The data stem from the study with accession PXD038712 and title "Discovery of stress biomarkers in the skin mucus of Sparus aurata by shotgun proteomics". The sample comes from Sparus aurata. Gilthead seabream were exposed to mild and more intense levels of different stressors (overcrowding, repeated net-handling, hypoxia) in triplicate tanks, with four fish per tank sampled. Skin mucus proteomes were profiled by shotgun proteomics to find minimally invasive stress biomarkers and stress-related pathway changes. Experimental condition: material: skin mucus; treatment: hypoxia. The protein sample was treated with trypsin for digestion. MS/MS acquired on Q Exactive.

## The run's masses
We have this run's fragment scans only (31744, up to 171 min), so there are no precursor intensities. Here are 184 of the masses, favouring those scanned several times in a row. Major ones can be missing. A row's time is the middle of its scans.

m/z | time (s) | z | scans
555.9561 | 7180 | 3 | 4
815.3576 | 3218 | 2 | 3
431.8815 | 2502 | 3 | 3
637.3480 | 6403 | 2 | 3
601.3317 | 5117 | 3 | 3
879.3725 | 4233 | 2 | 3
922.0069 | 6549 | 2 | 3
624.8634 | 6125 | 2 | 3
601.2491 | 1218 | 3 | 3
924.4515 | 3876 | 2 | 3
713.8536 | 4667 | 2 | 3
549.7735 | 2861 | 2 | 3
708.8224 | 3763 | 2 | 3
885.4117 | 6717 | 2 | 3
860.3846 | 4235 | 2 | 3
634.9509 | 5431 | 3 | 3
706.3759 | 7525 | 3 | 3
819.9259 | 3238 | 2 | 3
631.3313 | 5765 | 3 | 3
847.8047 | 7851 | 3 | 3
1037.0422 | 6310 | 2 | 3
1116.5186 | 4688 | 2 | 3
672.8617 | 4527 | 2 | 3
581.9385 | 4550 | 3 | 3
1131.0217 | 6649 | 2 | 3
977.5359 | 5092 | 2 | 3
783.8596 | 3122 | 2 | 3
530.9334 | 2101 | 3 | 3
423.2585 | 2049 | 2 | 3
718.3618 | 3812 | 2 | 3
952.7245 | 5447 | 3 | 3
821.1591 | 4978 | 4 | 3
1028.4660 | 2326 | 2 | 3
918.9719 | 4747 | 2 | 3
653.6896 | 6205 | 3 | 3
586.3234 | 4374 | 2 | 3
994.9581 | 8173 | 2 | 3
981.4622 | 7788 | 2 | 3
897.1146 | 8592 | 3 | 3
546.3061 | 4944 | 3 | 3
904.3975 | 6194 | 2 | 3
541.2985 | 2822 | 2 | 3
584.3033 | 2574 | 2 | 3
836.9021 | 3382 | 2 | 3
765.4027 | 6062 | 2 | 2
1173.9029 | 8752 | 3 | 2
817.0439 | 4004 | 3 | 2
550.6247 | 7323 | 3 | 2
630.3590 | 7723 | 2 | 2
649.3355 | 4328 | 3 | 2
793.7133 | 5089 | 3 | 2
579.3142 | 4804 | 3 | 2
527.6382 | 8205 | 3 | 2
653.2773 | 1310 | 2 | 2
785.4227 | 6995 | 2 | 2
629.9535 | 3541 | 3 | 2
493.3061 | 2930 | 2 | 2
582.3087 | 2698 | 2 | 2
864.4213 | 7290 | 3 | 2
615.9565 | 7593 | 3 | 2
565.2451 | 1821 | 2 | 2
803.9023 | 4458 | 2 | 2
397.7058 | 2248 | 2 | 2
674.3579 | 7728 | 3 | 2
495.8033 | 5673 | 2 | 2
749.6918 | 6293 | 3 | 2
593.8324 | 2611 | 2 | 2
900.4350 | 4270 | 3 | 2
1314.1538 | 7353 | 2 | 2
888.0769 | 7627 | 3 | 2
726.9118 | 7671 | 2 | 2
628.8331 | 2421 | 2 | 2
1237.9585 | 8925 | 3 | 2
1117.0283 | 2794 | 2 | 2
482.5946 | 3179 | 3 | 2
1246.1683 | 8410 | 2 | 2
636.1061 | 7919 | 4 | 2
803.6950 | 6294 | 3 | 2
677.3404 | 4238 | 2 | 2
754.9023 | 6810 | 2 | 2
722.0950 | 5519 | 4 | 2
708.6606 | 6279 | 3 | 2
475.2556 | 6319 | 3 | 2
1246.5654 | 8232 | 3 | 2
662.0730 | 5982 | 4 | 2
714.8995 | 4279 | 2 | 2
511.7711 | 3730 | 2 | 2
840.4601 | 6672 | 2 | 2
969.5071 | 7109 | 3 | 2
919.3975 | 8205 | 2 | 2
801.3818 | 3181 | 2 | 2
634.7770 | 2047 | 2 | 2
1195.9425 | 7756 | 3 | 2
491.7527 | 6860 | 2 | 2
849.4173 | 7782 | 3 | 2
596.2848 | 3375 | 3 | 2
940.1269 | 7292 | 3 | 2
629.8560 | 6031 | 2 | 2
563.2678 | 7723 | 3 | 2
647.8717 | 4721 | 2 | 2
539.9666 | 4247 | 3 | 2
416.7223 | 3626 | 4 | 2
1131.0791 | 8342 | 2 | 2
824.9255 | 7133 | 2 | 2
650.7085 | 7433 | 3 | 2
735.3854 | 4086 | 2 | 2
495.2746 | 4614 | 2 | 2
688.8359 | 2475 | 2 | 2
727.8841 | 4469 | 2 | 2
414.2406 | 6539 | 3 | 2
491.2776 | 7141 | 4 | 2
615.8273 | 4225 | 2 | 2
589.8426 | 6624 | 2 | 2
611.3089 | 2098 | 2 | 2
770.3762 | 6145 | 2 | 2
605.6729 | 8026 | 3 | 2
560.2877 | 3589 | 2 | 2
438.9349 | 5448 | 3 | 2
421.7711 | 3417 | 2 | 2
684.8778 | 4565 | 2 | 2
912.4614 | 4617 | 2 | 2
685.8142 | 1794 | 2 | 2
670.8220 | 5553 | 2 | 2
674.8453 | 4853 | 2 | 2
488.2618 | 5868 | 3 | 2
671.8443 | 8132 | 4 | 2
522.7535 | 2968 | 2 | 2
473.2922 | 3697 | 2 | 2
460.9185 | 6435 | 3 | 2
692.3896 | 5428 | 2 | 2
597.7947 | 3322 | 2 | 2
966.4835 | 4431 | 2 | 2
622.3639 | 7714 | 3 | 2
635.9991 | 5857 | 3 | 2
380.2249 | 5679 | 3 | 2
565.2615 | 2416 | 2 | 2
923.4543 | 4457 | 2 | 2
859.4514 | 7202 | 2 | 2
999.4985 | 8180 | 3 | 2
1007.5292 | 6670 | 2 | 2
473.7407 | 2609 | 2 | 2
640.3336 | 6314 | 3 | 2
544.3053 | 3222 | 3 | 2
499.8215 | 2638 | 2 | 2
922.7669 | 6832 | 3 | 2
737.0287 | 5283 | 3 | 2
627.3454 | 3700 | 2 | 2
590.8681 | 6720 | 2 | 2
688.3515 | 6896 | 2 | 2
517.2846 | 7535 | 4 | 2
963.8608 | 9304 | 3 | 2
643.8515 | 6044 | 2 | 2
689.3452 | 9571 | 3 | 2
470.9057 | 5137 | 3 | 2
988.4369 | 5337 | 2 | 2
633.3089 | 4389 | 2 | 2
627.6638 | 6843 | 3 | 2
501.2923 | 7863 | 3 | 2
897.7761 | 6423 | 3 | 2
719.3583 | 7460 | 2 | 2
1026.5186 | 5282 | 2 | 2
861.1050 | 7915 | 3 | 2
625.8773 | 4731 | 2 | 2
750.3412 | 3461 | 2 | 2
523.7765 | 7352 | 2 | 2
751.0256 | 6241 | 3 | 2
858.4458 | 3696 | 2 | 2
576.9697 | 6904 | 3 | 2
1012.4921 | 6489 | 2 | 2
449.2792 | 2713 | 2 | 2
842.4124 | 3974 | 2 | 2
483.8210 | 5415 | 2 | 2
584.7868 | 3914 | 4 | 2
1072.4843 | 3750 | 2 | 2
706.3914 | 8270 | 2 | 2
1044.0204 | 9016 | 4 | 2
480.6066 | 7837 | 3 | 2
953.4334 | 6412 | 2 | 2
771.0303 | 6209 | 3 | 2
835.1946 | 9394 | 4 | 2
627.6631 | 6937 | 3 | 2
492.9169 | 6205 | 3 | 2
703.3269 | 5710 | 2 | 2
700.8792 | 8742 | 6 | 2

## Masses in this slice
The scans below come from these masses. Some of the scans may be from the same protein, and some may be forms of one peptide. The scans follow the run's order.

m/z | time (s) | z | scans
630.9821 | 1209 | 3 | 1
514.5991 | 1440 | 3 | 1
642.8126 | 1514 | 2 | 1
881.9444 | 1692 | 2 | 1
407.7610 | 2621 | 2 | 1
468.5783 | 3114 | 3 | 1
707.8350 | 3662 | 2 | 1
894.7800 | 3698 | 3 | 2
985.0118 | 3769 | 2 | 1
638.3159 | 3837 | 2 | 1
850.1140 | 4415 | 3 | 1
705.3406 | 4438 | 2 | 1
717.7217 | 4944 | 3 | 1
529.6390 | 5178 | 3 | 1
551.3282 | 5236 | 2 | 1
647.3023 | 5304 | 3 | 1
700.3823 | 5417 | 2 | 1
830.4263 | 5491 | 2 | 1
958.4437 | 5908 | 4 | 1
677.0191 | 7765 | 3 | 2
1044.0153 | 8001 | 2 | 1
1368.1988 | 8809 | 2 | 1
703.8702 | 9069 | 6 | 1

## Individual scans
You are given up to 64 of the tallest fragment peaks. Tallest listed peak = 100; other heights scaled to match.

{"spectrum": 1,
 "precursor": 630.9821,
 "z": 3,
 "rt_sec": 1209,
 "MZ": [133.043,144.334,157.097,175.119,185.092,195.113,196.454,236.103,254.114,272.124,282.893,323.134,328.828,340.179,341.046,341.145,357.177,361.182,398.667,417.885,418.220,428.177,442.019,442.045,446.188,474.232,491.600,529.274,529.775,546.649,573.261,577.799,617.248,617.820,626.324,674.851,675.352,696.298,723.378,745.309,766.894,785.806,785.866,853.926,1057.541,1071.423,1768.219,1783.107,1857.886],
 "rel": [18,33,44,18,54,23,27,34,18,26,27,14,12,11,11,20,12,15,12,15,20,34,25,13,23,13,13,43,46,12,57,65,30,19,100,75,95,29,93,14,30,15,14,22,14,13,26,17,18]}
Fragment ions:
mz,ion
175.119,y1 +R
1057.541,y10
529.274,y10(2+)
577.799,y11(2+) +P
626.324,y12(2+) +P
674.851,y13(2+) +P
723.378,y14(2+) +P
766.894,y15(2+) +S
853.926,y17(2+) +SS
185.092,b2 +SP
272.124,b3 +S
446.188,b5 +SS
254.114,b3-H2O
341.145,b4-H2O
428.177,b5-H2O
157.097,a2
195.113,int PP
529.775,y10(2+) 13C
675.352,y13(2+) 13C
First choice: SPSSSPPPPPPSSSSSRPR
Certainty: almost certain
Source protein: Formin binding protein 1-like (FNBP1L, A0A671VM77)

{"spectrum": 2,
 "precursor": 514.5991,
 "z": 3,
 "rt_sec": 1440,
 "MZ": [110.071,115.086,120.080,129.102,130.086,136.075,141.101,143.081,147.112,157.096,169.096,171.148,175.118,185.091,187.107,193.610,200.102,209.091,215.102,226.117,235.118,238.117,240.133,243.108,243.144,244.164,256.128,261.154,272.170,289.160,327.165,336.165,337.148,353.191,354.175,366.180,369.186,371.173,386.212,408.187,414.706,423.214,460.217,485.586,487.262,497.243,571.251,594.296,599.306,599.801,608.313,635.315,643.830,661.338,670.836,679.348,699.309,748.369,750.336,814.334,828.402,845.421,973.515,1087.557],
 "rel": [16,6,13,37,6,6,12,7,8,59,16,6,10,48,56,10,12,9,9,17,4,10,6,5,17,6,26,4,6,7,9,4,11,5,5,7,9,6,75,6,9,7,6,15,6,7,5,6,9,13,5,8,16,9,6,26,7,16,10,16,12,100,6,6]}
Fragment ions:
mz,ion
175.118,y1 +R
289.160,y3 +GG
386.212,y4 +P
193.610,y4(2+)
661.338,y6 +FQ
748.369,y7 +S
845.421,y8 +P
423.214,y8(2+)
973.515,y9 +K
487.262,y9(2+)
1087.557,y10 +N
608.313,y11(2+) +Q
643.830,y12(2+) +A
679.348,y13(2+) +A
485.586,y14(3+) +P
185.091,b2 +SP
256.128,b3 +A
327.165,b4 +A
369.186,y4-NH3
497.243,y5-NH3
828.402,y8-NH3
599.306,y11-H2O(2+)
599.801,y11-NH3(2+)
635.315,y12-NH3(2+)
670.836,y13-NH3(2+)
238.117,b3-H2O
157.096,a2
115.086,int AA-CO
141.101,int PA-CO
143.081,int AA
169.096,int PA
200.102,int AQ
226.117,int QP
240.133,int PAA
243.108,int QN
243.144,int NK
460.217,int PSFQ
120.080,immonium F
First choice: SPAAQNKPSFQPGGR
Certainty: almost certain
Source protein: PDZ and LIM domain 5b (PDLIM5, A0A671XU18)
Likely interfering peptide: DVDGAYM(ox)NK (2+), giving y1 147.112, b2 215.102, y2 261.154, y3 408.187, y4 571.251, y6 699.309, y7 814.334

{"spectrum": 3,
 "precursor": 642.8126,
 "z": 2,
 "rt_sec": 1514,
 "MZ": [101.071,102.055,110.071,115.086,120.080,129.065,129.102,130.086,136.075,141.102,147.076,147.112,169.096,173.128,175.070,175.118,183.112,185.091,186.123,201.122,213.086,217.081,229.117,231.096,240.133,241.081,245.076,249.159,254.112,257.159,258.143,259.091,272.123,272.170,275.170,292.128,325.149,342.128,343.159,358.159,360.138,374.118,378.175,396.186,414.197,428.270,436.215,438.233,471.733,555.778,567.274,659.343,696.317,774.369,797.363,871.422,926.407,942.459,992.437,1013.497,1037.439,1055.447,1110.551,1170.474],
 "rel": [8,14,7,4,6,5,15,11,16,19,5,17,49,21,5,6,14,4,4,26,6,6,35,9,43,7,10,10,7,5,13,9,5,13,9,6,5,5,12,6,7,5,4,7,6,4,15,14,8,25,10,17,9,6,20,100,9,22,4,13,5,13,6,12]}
Fragment ions:
mz,ion
175.118,y1 +R
272.170,y2 +P
659.343,y6
774.369,y7 +D
871.422,y8 +P
436.215,y8(2+)
942.459,y9 +A
471.733,y9(2+)
1013.497,y10 +A
1110.551,y11 +P
555.778,y11(2+)
175.070,b2 +SS
272.123,b3 +P
343.159,b4 +A
414.197,b5 +A
254.112,b3-H2O
325.149,b4-H2O
396.186,b5-H2O
147.076,a2
240.133,int PAA
First choice: SSPAAPDSNSVPR
Certainty: almost certain
Source protein: PDZ and LIM domain 5b (PDLIM5, A0A671XU18)

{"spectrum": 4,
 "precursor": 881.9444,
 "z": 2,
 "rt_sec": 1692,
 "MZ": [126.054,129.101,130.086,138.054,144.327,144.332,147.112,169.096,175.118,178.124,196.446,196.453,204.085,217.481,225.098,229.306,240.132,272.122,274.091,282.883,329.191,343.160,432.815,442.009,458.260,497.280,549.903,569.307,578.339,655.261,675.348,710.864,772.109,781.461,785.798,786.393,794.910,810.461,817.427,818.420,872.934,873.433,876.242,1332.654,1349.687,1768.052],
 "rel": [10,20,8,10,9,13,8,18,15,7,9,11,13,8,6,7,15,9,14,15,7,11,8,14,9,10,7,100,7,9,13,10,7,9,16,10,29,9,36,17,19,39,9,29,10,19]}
Against scan 3, this peptide measures about 478.26 Da heavier. Recurring here: scan 3's b3, b4 and y1. Shifted by that mass, divided by the ion's charge: that scan's y8 to 1349.687 (y13 here), y8(2+) to 675.348 (y13(2+) here), y9(2+) to 710.864 (y14(2+) here), y11(2+) to 794.910 (y16(2+) here).
Fragment ions:
mz,ion
175.118,y1 +R
329.191,y3 +PG
497.280,y5 +PA
569.307,y11(2+)
1349.687,y13 +PD
675.348,y13(2+)
710.864,y14(2+) +A
794.910,y16(2+) +PA
272.122,b3 +SSP
343.160,b4 +A
1332.654,y13-NH3
786.393,y16-NH3(2+)
872.934,parent-H2O(2+)
873.433,parent-NH3(2+)
169.096,int PA
240.132,int PAA
First choice: SSPAAPDSNSVPRPAPGR
Certainty: highly likely
Source protein: PDZ and LIM domain 5b (PDLIM5, A0A671XU18)

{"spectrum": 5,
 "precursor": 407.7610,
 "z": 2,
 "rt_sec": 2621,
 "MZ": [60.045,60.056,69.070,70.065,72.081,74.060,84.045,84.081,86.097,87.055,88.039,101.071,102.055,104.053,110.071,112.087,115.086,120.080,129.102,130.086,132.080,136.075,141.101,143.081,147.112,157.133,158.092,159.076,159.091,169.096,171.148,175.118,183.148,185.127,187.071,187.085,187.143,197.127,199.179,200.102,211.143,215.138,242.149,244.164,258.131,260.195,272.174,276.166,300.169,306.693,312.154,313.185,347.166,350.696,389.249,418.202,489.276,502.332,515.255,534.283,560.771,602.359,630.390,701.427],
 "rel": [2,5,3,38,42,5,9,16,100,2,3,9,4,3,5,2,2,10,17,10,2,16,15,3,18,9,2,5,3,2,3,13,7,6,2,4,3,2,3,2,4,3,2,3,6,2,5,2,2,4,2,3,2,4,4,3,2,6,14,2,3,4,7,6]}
Fragment ions:
mz,ion
175.118,y1 +R
276.166,y2 +T
389.249,y3 +L
502.332,y4 +L
630.390,y5 +Q
701.427,y6 +A
185.127,b2 +IA
313.185,b3 +Q
158.092,y1-NH3
306.693,y5-H2O(2+)
157.133,a2
74.060,immonium T
84.045,immonium Q-NH3
86.097,immonium L/I
101.071,immonium Q
112.087,immonium R-NH3
First choice: IAQLLTR
Certainty: almost certain
Source protein: Elongation factor 1-beta (FARSB, A0A671XBF5)

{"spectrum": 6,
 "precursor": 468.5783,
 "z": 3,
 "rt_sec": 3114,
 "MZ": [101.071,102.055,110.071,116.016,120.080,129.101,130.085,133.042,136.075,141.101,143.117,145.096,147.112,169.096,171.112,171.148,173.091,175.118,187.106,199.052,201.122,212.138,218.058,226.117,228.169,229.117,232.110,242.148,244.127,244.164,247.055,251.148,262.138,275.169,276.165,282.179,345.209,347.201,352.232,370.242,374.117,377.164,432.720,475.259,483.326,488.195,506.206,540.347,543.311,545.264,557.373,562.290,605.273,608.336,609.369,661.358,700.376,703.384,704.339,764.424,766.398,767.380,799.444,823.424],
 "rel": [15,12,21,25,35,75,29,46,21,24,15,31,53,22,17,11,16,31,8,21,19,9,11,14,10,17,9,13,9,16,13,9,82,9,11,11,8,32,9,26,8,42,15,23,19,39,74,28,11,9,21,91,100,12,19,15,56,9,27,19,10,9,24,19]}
Fragment ions:
mz,ion
147.112,y1 +K
262.138,y2 +D
377.164,y3 +D
506.206,y4 +E
605.273,y5 +V
704.339,y6 +V
370.242,b3 +KLQ
483.326,b4 +I
540.347,b5 +G
700.376,b6 +C(cam)
799.444,b7 +V
129.101,y1-H2O
130.085,y1-NH3
244.127,y2-H2O
488.195,y4-H2O
352.232,b3-H2O
101.071,immonium Q
102.055,immonium E
133.042,immonium C(cam)
First choice: KLQIGC(cam)VVEDDK
Certainty: almost certain
Source protein: Elongation factor 1-beta (FARSB, A0A671XBF5)

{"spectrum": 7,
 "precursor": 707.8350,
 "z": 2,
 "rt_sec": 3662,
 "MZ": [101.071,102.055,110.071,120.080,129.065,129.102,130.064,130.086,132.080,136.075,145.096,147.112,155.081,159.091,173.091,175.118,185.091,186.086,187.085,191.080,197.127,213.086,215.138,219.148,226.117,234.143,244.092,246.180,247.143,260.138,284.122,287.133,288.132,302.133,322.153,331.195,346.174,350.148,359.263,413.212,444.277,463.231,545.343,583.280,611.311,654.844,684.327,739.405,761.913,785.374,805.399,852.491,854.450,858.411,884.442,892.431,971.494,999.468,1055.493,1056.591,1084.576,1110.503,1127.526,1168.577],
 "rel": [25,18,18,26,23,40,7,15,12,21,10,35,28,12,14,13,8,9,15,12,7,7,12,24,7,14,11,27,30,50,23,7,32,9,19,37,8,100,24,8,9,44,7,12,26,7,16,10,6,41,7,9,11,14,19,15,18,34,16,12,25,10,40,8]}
Fragment ions:
mz,ion
175.118,y1 +R
583.280,y5
684.327,y6 +T
785.374,y7 +T
884.442,y8 +V
999.468,y9 +D
1127.526,y10 +Q
288.132,b2 +TW
1110.503,y10-NH3
260.138,a2
101.071,immonium Q
136.075,immonium Y
159.091,immonium W
First choice: TWQDVTTSSAYR
Certainty: almost certain
Source protein: Tumor protein D52 (tpd52, A0A671U4S1)
Likely interfering peptide: ATELGQTLNENVIKPTHEK (3+), giving y1 147.112, b2 173.091, b3 302.133, y3 413.212, y5 611.311, y6 739.405, y7 852.491

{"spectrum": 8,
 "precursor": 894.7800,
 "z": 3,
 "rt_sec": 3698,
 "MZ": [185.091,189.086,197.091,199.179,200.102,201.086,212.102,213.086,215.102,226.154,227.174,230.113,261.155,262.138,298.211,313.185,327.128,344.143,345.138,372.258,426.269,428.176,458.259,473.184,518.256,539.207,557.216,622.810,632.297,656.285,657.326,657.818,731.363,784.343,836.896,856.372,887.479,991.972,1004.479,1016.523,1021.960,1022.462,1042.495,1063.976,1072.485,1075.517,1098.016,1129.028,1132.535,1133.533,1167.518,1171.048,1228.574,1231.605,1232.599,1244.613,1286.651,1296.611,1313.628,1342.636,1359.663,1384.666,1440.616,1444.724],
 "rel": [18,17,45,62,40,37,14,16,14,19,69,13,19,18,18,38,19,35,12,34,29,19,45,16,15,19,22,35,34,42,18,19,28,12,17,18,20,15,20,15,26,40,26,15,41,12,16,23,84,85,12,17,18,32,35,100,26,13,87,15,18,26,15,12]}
Fragment ions:
mz,ion
262.138,y2 +DK
458.259,y4 +PV
1313.628,y12
1384.666,y13 +A
1021.960,y19(2+)
1072.485,y20(2+) +T
1129.028,y21(2+) +L
1228.574,y23(2+) +AQ
227.174,b2 +IL
298.211,b3 +A
426.269,b4 +Q
1296.611,y12-NH3
1063.976,y20-NH3(2+)
199.179,a2
313.185,int LAQ
327.128,int TEN-H2O
345.138,int TEN
428.176,int PENS
1022.462,y19(2+) 13C
First choice: ILAQLTGTENEQAPENSGKNEPVDK
Certainty: highly likely
Source protein: PDZ and LIM domain 5b (PDLIM5, A0A671XU18)

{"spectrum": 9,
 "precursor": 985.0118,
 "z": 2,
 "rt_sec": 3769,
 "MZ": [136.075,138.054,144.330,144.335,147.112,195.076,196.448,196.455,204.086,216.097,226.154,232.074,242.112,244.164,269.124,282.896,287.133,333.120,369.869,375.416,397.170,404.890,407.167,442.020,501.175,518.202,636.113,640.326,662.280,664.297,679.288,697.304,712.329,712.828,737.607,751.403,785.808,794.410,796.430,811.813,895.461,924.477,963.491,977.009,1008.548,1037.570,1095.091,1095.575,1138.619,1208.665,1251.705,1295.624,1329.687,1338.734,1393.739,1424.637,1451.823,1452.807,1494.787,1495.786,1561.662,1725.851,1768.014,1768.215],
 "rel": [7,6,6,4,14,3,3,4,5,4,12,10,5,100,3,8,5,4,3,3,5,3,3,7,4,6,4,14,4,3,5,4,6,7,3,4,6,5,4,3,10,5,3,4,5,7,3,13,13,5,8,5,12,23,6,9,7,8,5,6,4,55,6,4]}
Fragment ions:
mz,ion
147.112,y1 +K
244.164,y2 +P
640.326,y6
796.430,y7 +R
924.477,y8 +Q
1037.570,y9 +L
1138.619,y10 +T
1251.705,y11 +L
1338.734,y12 +S
1451.823,y13 +L
232.074,b2 +AC(cam)
333.120,b3 +T
518.202,b5 +GQ
1329.687,b12
1725.851,b16
226.154,y2-H2O
501.175,b5-NH3
269.124,int TGQ-H2O
287.133,int TGQ
397.170,int PPSD
First choice: AC(cam)TGQLSLTLQRPPSDPK
Certainty: almost certain
Source protein: PDZ and LIM domain 5b (PDLIM5, A0A671XU18)

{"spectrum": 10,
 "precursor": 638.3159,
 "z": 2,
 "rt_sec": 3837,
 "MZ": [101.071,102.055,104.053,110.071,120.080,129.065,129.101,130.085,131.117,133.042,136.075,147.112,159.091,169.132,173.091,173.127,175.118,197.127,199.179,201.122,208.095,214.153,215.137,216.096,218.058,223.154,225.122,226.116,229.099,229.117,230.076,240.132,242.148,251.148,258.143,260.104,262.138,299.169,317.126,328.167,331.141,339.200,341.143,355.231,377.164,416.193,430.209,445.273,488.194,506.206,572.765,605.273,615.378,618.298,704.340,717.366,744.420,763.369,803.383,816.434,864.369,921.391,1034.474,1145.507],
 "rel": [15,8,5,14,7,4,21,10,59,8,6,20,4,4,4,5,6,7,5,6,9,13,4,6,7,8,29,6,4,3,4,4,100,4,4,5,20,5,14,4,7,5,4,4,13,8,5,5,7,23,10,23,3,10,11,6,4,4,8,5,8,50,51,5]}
Relative to scan 6, this peptide measures about 128.10 Da lighter. Shared peaks include scan 6's y1, y2, y3, y4, y5 and y6. Shifted by that mass: scan 6's b3 to 242.148 (b2 here), b4 to 355.231 (b3 here).
Fragment ions:
mz,ion
147.112,y1 +K
262.138,y2 +D
377.164,y3 +D
506.206,y4 +E
605.273,y5 +V
704.340,y6 +V
864.369,y7 +C(cam)
921.391,y8 +G
1034.474,y9 +I
242.148,b2 +LQ
355.231,b3 +I
129.101,y1-H2O
130.085,y1-NH3
488.194,y4-H2O
1145.507,y10-NH3
572.765,y10-H2O(2+)
225.122,b2-NH3
214.153,a2
201.122,int VE-CO
218.058,int GC(cam)
229.117,int VE
260.104,int C(cam)V
299.169,int QIG
317.126,int GC(cam)V
331.141,int IGC(cam)
416.193,int GC(cam)VV
430.209,int IGC(cam)V
101.071,immonium Q
102.055,immonium E
133.042,immonium C(cam)
First choice: LQIGC(cam)VVEDDK
Certainty: almost certain
Source protein: Elongation factor 1-beta (FARSB, A0A671XBF5)

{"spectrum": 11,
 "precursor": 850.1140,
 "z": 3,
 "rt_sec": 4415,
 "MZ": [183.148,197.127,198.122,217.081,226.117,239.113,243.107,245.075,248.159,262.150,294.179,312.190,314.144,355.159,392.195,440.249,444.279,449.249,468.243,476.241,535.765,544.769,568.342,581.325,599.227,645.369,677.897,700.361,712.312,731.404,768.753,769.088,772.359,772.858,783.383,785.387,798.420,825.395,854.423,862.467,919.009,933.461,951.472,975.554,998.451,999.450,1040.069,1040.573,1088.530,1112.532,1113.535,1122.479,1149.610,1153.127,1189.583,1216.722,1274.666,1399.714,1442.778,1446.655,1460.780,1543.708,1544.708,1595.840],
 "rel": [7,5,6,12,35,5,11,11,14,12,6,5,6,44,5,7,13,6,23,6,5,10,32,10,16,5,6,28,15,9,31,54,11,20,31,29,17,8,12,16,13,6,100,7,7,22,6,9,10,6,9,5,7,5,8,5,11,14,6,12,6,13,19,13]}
Fragment ions:
mz,ion
248.159,y2 +TK
783.383,y7
392.195,y7(2+)
854.423,y8 +A
951.472,y9 +P
476.241,y9(2+)
1088.530,y10 +H
544.769,y10(2+)
1189.583,y11 +T
1399.714,y13 +PI
700.361,y13(2+)
1595.840,y15 +PV
798.420,y15(2+)
862.467,y16(2+) +K
919.009,y17(2+) +I
975.554,y18(2+) +I
1040.069,y19(2+) +E
768.753,y21(3+) +PQ
245.075,b2 +DE
599.227,b5 +PQE
712.312,b6 +I
825.395,b7 +I
1149.610,b10 +KPV
1460.780,b13 +PIT
933.461,y9-H2O
535.765,y10-H2O(2+)
468.243,b8-H2O(2+)
1442.778,b13-H2O
217.081,a2
1274.666,parent(2+)
197.127,int PV
198.122,int PQ-CO
226.117,int PQ
239.113,int TH
294.179,int PVP
312.190,int PIT
355.159,int EPQ
449.249,int PITH
581.325,int PQEII
645.369,int PVPITH
769.088,y21(3+) 13C
1040.573,y19(2+) 13C
First choice: DEPQEIIKPVPITHPAPSSTYTK
Certainty: almost certain
Source protein: PDZ and LIM domain 5b (PDLIM5, A0A671XU18)

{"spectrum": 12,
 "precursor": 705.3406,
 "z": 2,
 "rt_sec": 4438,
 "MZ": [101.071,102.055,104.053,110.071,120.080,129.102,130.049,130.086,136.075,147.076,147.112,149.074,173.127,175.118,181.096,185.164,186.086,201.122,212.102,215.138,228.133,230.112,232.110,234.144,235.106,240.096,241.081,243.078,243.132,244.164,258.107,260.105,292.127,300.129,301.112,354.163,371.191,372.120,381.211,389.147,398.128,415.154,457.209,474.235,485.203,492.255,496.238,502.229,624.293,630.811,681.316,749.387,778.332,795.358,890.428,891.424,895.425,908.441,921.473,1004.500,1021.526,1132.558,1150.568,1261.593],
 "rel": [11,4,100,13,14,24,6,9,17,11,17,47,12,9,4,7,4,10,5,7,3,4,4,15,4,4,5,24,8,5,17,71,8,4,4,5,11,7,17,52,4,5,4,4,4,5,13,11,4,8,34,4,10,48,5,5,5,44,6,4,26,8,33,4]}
Fragment ions:
mz,ion
147.112,y1 +K
234.144,y2 +S
381.211,y3 +F
496.238,y4 +D
624.293,y5 +Q
681.316,y6 +G
795.358,y7 +N
908.441,y8 +L
1021.526,y9 +L
1150.568,y10 +E
260.105,b2 +MQ
389.147,b3 +E
502.229,b4 +L
129.102,y1-H2O
130.086,y1-NH3
778.332,y7-NH3
890.428,y8-H2O
891.424,y8-NH3
1004.500,y9-NH3
1132.558,y10-H2O
1261.593,y11-NH3
630.811,y11-H2O(2+)
243.078,b2-NH3
372.120,b3-NH3
485.203,b4-NH3
232.110,a2
474.235,a4
186.086,int GQ
215.138,int EL-CO
228.133,int LN
230.112,int QE-CO
235.106,int FS
240.096,int QE-H2O
243.132,int EL
258.107,int QE
300.129,int NGQ
301.112,int GQD
371.191,int QEL
415.154,int NGQD
101.071,immonium Q
102.055,immonium E
104.053,immonium M
120.080,immonium F
First choice: MQELLNGQDFSK
Certainty: almost certain
Source protein: EH domain-containing protein 1 (EHD1, A0A671WGY5)

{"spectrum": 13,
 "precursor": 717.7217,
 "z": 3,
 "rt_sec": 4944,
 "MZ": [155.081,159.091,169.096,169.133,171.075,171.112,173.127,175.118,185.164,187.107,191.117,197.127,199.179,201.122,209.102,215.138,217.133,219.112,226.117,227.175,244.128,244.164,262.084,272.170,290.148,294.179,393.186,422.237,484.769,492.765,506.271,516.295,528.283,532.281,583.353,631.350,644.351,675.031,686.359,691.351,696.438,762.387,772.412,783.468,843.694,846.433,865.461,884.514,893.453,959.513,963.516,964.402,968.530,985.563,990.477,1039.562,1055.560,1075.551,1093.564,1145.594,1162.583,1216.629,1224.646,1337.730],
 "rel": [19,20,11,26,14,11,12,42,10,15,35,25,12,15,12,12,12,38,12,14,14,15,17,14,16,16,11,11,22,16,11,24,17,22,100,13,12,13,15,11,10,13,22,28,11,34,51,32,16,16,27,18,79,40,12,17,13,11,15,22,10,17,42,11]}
Fragment ions:
mz,ion
175.118,y1 +R
516.295,y4 +PMI
644.351,y5 +Q
772.412,y6 +Q
968.530,y8 +PV
484.769,y8(2+)
1039.562,y9 +A
1224.646,y11 +GQ
1337.730,y12 +I
865.461,y16(2+)
963.516,y18(2+) +PV
675.031,y19(3+) +P
226.117,b3 +AGP
422.237,b5 +PV
492.765,b11(2+)
294.179,int PPV
393.186,int PASH
506.271,int PASHI
First choice: AGPPVPASHIGQAPVQQPMIR
Certainty: almost certain
Source protein: AT-rich interaction domain 1A (ARID1A, A0A671UTF7)

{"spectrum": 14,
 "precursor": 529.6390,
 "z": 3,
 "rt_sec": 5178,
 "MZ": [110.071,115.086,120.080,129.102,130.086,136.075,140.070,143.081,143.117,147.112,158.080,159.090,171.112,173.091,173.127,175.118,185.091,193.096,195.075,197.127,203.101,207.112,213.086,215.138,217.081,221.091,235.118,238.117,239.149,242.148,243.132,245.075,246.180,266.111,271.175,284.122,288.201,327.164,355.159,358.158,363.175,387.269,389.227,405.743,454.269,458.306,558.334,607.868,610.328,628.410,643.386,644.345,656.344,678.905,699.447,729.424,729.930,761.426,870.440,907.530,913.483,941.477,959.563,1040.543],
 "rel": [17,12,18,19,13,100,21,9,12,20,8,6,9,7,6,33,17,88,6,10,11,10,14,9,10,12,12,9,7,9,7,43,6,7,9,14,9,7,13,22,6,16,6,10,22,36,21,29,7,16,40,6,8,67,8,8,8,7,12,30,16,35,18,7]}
Fragment ions:
mz,ion
175.118,y1 +R
288.201,y2 +L
387.269,y3 +V
458.306,y4 +A
628.410,y6 +VA
699.447,y7 +A
959.563,y9 +PY
558.334,y10(2+) +R
607.868,y11(2+) +V
643.386,y12(2+) +A
678.905,y13(2+) +A
729.424,y14(2+) +T
271.175,y2-NH3
213.086,b2-H2O
284.122,b3-H2O
355.159,b4-H2O
610.328,b6-H2O
870.440,b8-H2O
941.477,b9-H2O
1040.543,b10-H2O
203.101,a2
115.086,int AA-CO
143.081,int AA
143.117,int AV-CO
171.112,int AV
173.091,int TA
242.148,int AAV
136.075,immonium Y
729.930,y14(2+) 13C
First choice: ETAAVRPYAVAAVLR
Certainty: almost certain
Source protein: Elongation factor 1-beta (FARSB, A0A671XBF5)

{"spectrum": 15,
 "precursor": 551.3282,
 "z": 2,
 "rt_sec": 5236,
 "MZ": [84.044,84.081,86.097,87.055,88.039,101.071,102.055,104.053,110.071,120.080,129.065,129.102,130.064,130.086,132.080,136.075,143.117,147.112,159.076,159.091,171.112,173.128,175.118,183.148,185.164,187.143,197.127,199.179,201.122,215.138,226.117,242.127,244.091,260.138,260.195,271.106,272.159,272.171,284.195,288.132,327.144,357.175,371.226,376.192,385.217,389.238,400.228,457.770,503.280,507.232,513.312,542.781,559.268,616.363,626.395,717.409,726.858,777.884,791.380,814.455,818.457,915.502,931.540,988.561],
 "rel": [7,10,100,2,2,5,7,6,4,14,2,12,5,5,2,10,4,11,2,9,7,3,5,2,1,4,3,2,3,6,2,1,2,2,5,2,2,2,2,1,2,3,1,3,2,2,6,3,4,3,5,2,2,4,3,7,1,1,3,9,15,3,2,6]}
Fragment ions:
mz,ion
147.112,y1 +K
260.195,y2 +L
389.238,y3 +E
503.280,y4 +N
616.363,y5 +L
717.409,y6 +T
818.457,y7 +T
931.540,y8 +I
988.561,y9 +G
171.112,b2 +LG
284.195,b3 +I
129.102,y1-H2O
130.086,y1-NH3
371.226,y3-H2O
143.117,a2
187.143,int IT-CO
197.127,int IT-H2O
215.138,int IT
244.091,int NE
272.159,int GIT
357.175,int LNE
84.044,immonium E-H2O
84.081,immonium K-NH3
86.097,immonium L/I
87.055,immonium N
102.055,immonium E
First choice: LGITTLNELK
Certainty: almost certain
Source protein: Tumor protein D52 (tpd52, A0A671U4S1)
Likely interfering peptide: WTGMIIGPAR (2+), giving y1 175.118, b2 288.132, y4 400.228, y5 513.312, y6 626.395, y8 814.455, y9 915.502

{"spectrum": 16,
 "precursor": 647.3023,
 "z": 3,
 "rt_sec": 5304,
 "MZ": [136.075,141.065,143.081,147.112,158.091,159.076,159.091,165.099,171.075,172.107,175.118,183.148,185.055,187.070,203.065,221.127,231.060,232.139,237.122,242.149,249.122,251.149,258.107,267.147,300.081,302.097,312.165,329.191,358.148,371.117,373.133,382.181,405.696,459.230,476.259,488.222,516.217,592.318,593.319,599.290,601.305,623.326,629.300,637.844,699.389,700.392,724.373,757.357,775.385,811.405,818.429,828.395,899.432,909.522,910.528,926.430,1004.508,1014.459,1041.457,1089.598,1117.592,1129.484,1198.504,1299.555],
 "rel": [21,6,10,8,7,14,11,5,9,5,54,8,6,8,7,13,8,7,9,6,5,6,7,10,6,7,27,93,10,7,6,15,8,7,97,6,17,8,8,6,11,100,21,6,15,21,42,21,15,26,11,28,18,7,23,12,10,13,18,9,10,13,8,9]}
Fragment ions:
mz,ion
175.118,y1 +R
232.139,y2 +G
329.191,y3 +P
165.099,y3(2+)
476.259,y4 +F
623.326,y5 +F
312.165,y5(2+)
724.373,y6 +T
811.405,y7 +S
926.430,y8 +D
1041.457,y9 +D
159.076,b2 +GT
516.217,b5 +GYH
629.300,b6 +I
757.357,b7 +Q
828.395,b8 +A
899.432,b9 +A
1014.459,b10 +D
1129.484,b11 +D
158.091,y1-NH3
459.230,y4-NH3
141.065,b2-H2O
405.696,b8-H2O(2+)
1198.504,b12-H2O
1299.555,b13-H2O
488.222,a5
601.305,a6
143.081,int AA
185.055,int DS-H2O
187.070,int AD
203.065,int DS
221.127,int TF-CO
231.060,int DD
242.149,int IQ
249.122,int TF
251.149,int HI
258.107,int AAD
302.097,int ADD
358.148,int GYH
373.133,int AADD
136.075,immonium Y
First choice: GTGYHIQAADDSTFFPGR
Certainty: almost certain
Source protein: Elongation factor 1-beta (FARSB, A0A671XBF5)

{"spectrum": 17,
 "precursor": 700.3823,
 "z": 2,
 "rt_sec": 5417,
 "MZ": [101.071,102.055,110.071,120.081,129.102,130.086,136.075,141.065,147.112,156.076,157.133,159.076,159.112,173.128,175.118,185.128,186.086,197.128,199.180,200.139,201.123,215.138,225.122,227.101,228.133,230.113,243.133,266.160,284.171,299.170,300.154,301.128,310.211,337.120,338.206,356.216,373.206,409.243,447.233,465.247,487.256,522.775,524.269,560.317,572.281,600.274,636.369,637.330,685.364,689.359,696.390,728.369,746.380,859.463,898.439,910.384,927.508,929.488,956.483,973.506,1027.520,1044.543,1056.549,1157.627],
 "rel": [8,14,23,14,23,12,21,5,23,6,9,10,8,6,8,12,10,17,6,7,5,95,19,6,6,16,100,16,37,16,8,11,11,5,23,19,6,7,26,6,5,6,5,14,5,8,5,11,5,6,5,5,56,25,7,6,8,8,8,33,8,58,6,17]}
Fragment ions:
mz,ion
147.112,y1 +K
284.171,y2 +H
447.233,y3 +Y
560.317,y4 +I
689.359,y5 +E
746.380,y6 +G
859.463,y7 +L
973.506,y8 +N
487.256,y8(2+)
1044.543,y9 +A
522.775,y9(2+)
1157.627,y10 +I
243.133,b2 +EL
356.216,b3 +I
129.102,y1-H2O
130.086,y1-NH3
266.160,y2-H2O
728.369,y6-H2O
956.483,y8-NH3
1027.520,y9-NH3
225.122,b2-H2O
338.206,b3-H2O
409.243,b4-H2O
524.269,b5-NH3
636.369,b6-H2O
102.055,a1
215.138,a2
157.133,int IA-CO
185.128,int IA
186.086,int AN
200.139,int NL-CO
228.133,int NL
299.170,int IAN
300.154,int LGE
301.128,int YH
110.071,immonium H
136.075,immonium Y
First choice: ELIANLGEIYHK
Certainty: almost certain
Source protein: EH domain-containing protein 1 (EHD1, A0A671WGY5)

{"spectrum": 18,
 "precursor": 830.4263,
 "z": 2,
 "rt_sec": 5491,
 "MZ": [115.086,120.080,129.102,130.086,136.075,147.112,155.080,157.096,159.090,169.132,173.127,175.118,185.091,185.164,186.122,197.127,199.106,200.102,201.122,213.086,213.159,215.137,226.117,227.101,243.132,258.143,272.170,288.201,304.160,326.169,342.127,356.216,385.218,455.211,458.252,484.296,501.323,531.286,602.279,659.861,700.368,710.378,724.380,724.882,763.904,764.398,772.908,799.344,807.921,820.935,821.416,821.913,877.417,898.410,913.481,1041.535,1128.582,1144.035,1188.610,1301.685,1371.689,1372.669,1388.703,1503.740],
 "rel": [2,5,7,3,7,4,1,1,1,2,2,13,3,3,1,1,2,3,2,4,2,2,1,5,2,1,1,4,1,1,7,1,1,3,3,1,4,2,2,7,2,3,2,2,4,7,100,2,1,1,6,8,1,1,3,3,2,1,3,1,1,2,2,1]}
Fragment ions:
mz,ion
175.118,y1 +R
501.323,y4 +GLR
659.861,y11(2+)
724.380,y12(2+) +E
772.908,y13(2+) +P
213.086,b2 +DP
342.127,b3 +E
455.211,b4 +L
602.279,b5 +F
484.296,y4-NH3
700.368,y6-NH3
913.481,y8-NH3
1041.535,y9-NH3
1188.610,y10-NH3
1301.685,y11-NH3
763.904,y13-H2O(2+)
764.398,y13-NH3(2+)
185.091,a2
821.416,parent-H2O(2+)
821.913,parent-NH3(2+)
199.106,int PE-CO
215.137,int EL-CO
227.101,int PE
243.132,int EL
120.080,immonium F
724.882,y12(2+) 13C
First choice: DPELFQNVSEGLRR
Certainty: almost certain
Source protein: EH domain-containing protein 1 (EHD1, A0A671WGY5)

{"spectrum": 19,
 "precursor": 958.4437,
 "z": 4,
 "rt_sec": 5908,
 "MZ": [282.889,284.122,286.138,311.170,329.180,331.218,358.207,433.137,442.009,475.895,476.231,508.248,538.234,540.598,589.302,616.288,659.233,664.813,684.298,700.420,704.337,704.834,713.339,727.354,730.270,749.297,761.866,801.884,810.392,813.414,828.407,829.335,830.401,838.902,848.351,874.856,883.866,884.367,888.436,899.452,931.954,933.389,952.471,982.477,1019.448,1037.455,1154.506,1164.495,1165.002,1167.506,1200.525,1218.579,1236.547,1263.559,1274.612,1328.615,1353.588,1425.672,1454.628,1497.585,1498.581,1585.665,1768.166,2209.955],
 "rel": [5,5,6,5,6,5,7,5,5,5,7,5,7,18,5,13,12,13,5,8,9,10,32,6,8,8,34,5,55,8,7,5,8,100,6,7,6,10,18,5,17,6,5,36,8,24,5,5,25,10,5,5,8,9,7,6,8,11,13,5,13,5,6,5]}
Fragment ions:
mz,ion
331.218,y2 +RR
589.302,y4 +EE
616.288,y10(2+)
1328.615,y11 +P
664.813,y11(2+)
1425.672,y12 +P
713.339,y12(2+)
475.895,y12(3+)
761.866,y13(2+) +P
508.248,y13(3+)
810.392,y14(2+) +P
540.598,y14(3+)
838.902,y15(2+) +G
888.436,y16(2+) +V
931.954,y17(2+) +S
982.477,y18(2+) +T
538.234,b5
1037.455,b10
1263.559,b12 +PE
848.351,b16(2+)
883.866,b17(2+) +A
933.389,b18(2+) +V
2209.955,b22
801.884,y14-NH3(2+)
1019.448,b10-H2O
874.856,b17-H2O(2+)
286.138,int DAV
433.137,int MGED
659.233,int PEMGED
476.231,y12(3+) 13C
884.367,b17(2+) 13C
First choice: GSQQHPSDSLPEMGEDAVTSVGPPPPPPTMTDEERR selected as M+2
Certainty: highly likely
Source protein: Tumor protein D52 (tpd52, A0A671U4S1)

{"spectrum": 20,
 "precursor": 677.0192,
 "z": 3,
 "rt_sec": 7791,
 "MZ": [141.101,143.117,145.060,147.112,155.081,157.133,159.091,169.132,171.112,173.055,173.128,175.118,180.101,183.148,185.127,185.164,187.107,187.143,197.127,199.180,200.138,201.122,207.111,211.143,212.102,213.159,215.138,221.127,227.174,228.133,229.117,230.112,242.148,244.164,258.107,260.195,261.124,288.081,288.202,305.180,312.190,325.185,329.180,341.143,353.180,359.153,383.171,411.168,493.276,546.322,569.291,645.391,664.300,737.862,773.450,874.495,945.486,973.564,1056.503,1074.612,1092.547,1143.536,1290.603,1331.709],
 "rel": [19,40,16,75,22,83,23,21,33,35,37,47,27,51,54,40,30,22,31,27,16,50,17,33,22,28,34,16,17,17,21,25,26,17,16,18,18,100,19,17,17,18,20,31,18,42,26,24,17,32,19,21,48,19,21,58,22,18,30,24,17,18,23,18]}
Fragment ions:
mz,ion
147.112,y1 +K
305.180,y3 +SA
546.322,y5 +LQ
645.391,y6 +V
773.450,y7 +Q
874.495,y8 +T
973.564,y9 +V
1074.612,y10 +T
1331.709,y12 +EQ
173.055,b2 +GD
288.081,b3 +D
200.138,y2-H2O
201.122,y2-NH3
145.060,a2
312.190,int PLT
329.180,int QTV
341.143,int TEQ-H2O
359.153,int TEQ
569.291,int PLTEQ
First choice: GDDVPLTEQTVTQVLQSAK
Certainty: almost certain
Source protein: Coatomer subunit zeta (COPZ1, A0A671X9N0)

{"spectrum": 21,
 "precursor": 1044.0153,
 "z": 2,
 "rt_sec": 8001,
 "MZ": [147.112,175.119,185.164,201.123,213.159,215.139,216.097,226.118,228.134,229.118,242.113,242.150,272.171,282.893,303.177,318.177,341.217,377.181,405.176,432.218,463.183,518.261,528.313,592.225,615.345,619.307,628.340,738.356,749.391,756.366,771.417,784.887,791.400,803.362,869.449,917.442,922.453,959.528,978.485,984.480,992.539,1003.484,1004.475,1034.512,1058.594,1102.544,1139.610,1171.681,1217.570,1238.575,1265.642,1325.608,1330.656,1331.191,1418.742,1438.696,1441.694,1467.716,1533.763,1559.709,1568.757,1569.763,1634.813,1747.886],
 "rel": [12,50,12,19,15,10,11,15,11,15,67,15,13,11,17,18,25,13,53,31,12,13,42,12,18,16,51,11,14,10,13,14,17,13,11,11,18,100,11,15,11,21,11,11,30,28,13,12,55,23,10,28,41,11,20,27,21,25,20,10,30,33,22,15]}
Fragment ions:
mz,ion
147.112,y1 +K
318.177,y3 +NG
528.313,y5 +PI
615.345,y6 +S
992.539,y9 +YTL
1139.610,y10 +F
922.453,y16(2+)
226.118,b2-H2O
First choice: DKPSYDEIFYTLSPINGK
Certainty: highly likely
Source protein: EH domain-containing protein 1 (EHD1, A0A671WGY5)
Likely interfering peptide: VLQLTDSC(cam)IVPISYQVPR (2+), giving y1 175.119, b2 213.159, y2 272.171, b3 341.217, y6 749.391, b8 917.442, y8 959.528, y9 1058.594, y10 1171.681, y12 1418.742, y13 1533.763, y14 1634.813

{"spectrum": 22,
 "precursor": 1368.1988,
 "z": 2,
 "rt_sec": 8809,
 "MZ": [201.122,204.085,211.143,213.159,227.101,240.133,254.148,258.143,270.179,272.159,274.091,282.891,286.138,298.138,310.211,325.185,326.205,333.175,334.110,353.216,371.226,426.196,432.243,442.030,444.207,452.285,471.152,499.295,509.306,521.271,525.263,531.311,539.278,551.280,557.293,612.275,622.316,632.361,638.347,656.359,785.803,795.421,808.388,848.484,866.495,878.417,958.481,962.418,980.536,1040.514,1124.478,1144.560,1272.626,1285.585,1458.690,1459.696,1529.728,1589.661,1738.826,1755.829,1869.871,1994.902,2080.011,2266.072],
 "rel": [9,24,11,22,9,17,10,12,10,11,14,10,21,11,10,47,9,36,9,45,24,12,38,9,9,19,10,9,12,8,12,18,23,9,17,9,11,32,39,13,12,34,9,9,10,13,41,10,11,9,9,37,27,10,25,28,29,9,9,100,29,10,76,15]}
Fragment ions:
mz,ion
333.175,y3 +GEK
432.243,y4 +V
531.311,y5 +V
632.361,y6 +T
795.421,y7 +Y
958.481,y8 +Y
1144.560,y9 +W
1272.626,y10 +Q
1458.690,y11 +W
1529.728,y12 +A
1755.829,y14 +PE
878.417,y14(2+)
1869.871,y15 +N
2080.011,y17 +PI
1040.514,y17(2+)
2266.072,y19 +GE
213.159,b2 +VL
270.179,b3 +G
371.226,b4 +T
656.359,b7 +VGE
866.495,b9 +PI
980.536,b10 +N
258.143,y2-H2O
353.216,b4-H2O
452.285,b5-H2O
509.306,b6-H2O
638.347,b7-H2O
848.484,b9-H2O
201.122,int TV
211.143,int PI
227.101,int EP
254.148,int LGT-H2O
272.159,int LGT
286.138,int VGE
298.138,int PEA
325.185,int PIN
551.280,int PINPE
612.275,int PEAWQ
622.316,int PINPEA
1459.696,y11 13C
First choice: VLGTVGEPINPEAWQWYYTVVGEK
Certainty: highly likely
Source protein: Propionate--CoA ligase (ACSS2, A0A671Z0X7)

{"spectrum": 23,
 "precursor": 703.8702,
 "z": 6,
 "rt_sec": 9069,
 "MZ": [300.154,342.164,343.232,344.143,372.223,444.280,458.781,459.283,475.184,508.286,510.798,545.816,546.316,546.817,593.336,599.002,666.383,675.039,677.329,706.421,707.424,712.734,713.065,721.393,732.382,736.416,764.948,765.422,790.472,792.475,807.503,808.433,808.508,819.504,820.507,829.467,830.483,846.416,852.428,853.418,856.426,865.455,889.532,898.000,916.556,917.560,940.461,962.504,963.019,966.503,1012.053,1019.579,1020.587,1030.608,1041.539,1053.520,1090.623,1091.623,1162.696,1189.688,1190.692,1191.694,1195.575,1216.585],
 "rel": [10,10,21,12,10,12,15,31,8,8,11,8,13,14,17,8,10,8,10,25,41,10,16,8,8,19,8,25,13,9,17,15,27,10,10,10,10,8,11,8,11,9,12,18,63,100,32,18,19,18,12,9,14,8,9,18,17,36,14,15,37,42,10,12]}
Fragment ions:
mz,ion
343.232,y3 +PVK
790.472,y7
889.532,y8 +V
764.948,y15(2+)
829.467,y16(2+) +E
898.000,y17(2+) +H
599.002,y17(3+)
1012.053,y19(2+) +VE
675.039,y19(3+)
712.734,y20(3+) +L
736.416,y21(3+) +A
765.422,y22(3+) +S
808.433,y23(3+) +E
344.143,b3 +IDD
475.184,b4 +M
1195.575,b11
300.154,int AEV
713.065,y20(3+) 13C
First choice: IDDMLNVSGHLLSTAEVESALVEHEVVAEAAVVGRPHPVK
Certainty: highly likely
Source protein: Propionate--CoA ligase (ACSS2, A0A671Z0X7)

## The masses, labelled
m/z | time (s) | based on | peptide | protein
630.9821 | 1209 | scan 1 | SPSSSPPPPPPSSSSSRPR | FNBP1L
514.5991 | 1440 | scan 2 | SPAAQNKPSFQPGGR | PDLIM5
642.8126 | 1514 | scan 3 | SSPAAPDSNSVPR | PDLIM5
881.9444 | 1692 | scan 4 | SSPAAPDSNSVPRPAPGR | PDLIM5
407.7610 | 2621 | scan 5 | IAQLLTR | FARSB
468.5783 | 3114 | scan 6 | KLQIGC(cam)VVEDDK | FARSB
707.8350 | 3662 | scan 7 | TWQDVTTSSAYR | tpd52
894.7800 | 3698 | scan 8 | ILAQLTGTENEQAPENSGKNEPVDK | PDLIM5
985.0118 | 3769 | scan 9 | AC(cam)TGQLSLTLQRPPSDPK | PDLIM5
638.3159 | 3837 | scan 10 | LQIGC(cam)VVEDDK | FARSB
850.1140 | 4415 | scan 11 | DEPQEIIKPVPITHPAPSSTYTK | PDLIM5
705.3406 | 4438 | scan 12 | MQELLNGQDFSK | EHD1
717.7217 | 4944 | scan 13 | AGPPVPASHIGQAPVQQPMIR | ARID1A
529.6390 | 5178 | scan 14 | ETAAVRPYAVAAVLR | FARSB
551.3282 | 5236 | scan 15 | LGITTLNELK | tpd52
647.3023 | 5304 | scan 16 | GTGYHIQAADDSTFFPGR | FARSB
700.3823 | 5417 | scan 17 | ELIANLGEIYHK | EHD1
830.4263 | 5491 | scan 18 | DPELFQNVSEGLRR | EHD1
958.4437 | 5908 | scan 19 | GSQQHPSDSLPEMGEDAVTSVGPPPPPPTMTDEERR selected as M+2 | tpd52
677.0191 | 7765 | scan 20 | GDDVPLTEQTVTQVLQSAK | COPZ1
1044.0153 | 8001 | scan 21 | DKPSYDEIFYTLSPINGK | EHD1
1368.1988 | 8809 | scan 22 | VLGTVGEPINPEAWQWYYTVVGEK | ACSS2
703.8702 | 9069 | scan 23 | IDDMLNVSGHLLSTAEVESALVEHEVVAEAAVVGRPHPVK | ACSS2

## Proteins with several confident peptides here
- Scans 2, 3, 4, 8, 9 and 11: 6 peptides of PDZ and LIM domain 5b (PDLIM5, A0A671XU18). These scans cover residues 73-90, 96-118, 179-196, 309-333 and 367-381 of its 628 residues.
- Scans 5, 6, 10, 14 and 16: 5 peptides of Elongation factor 1-beta (FARSB, A0A671XBF5). These scans cover residues 114-128, 328-334, 530-547 and 810-821 of its 849 residues.
- Scans 7, 15 and 19: 3 peptides of Tumor protein D52 (tpd52, A0A671U4S1). These scans cover residues 42-77, 111-120 and 126-137 of its 240 residues.
- Scans 12, 17, 18 and 21: 4 peptides of EH domain-containing protein 1 (EHD1, A0A671WGY5). These scans cover residues 9-22, 325-336, 354-365 and 439-456 of its 532 residues.
- Scans 22 and 23: 2 peptides of Propionate--CoA ligase (ACSS2, A0A671Z0X7). These scans cover residues 429-452 and 563-602 of its 696 residues.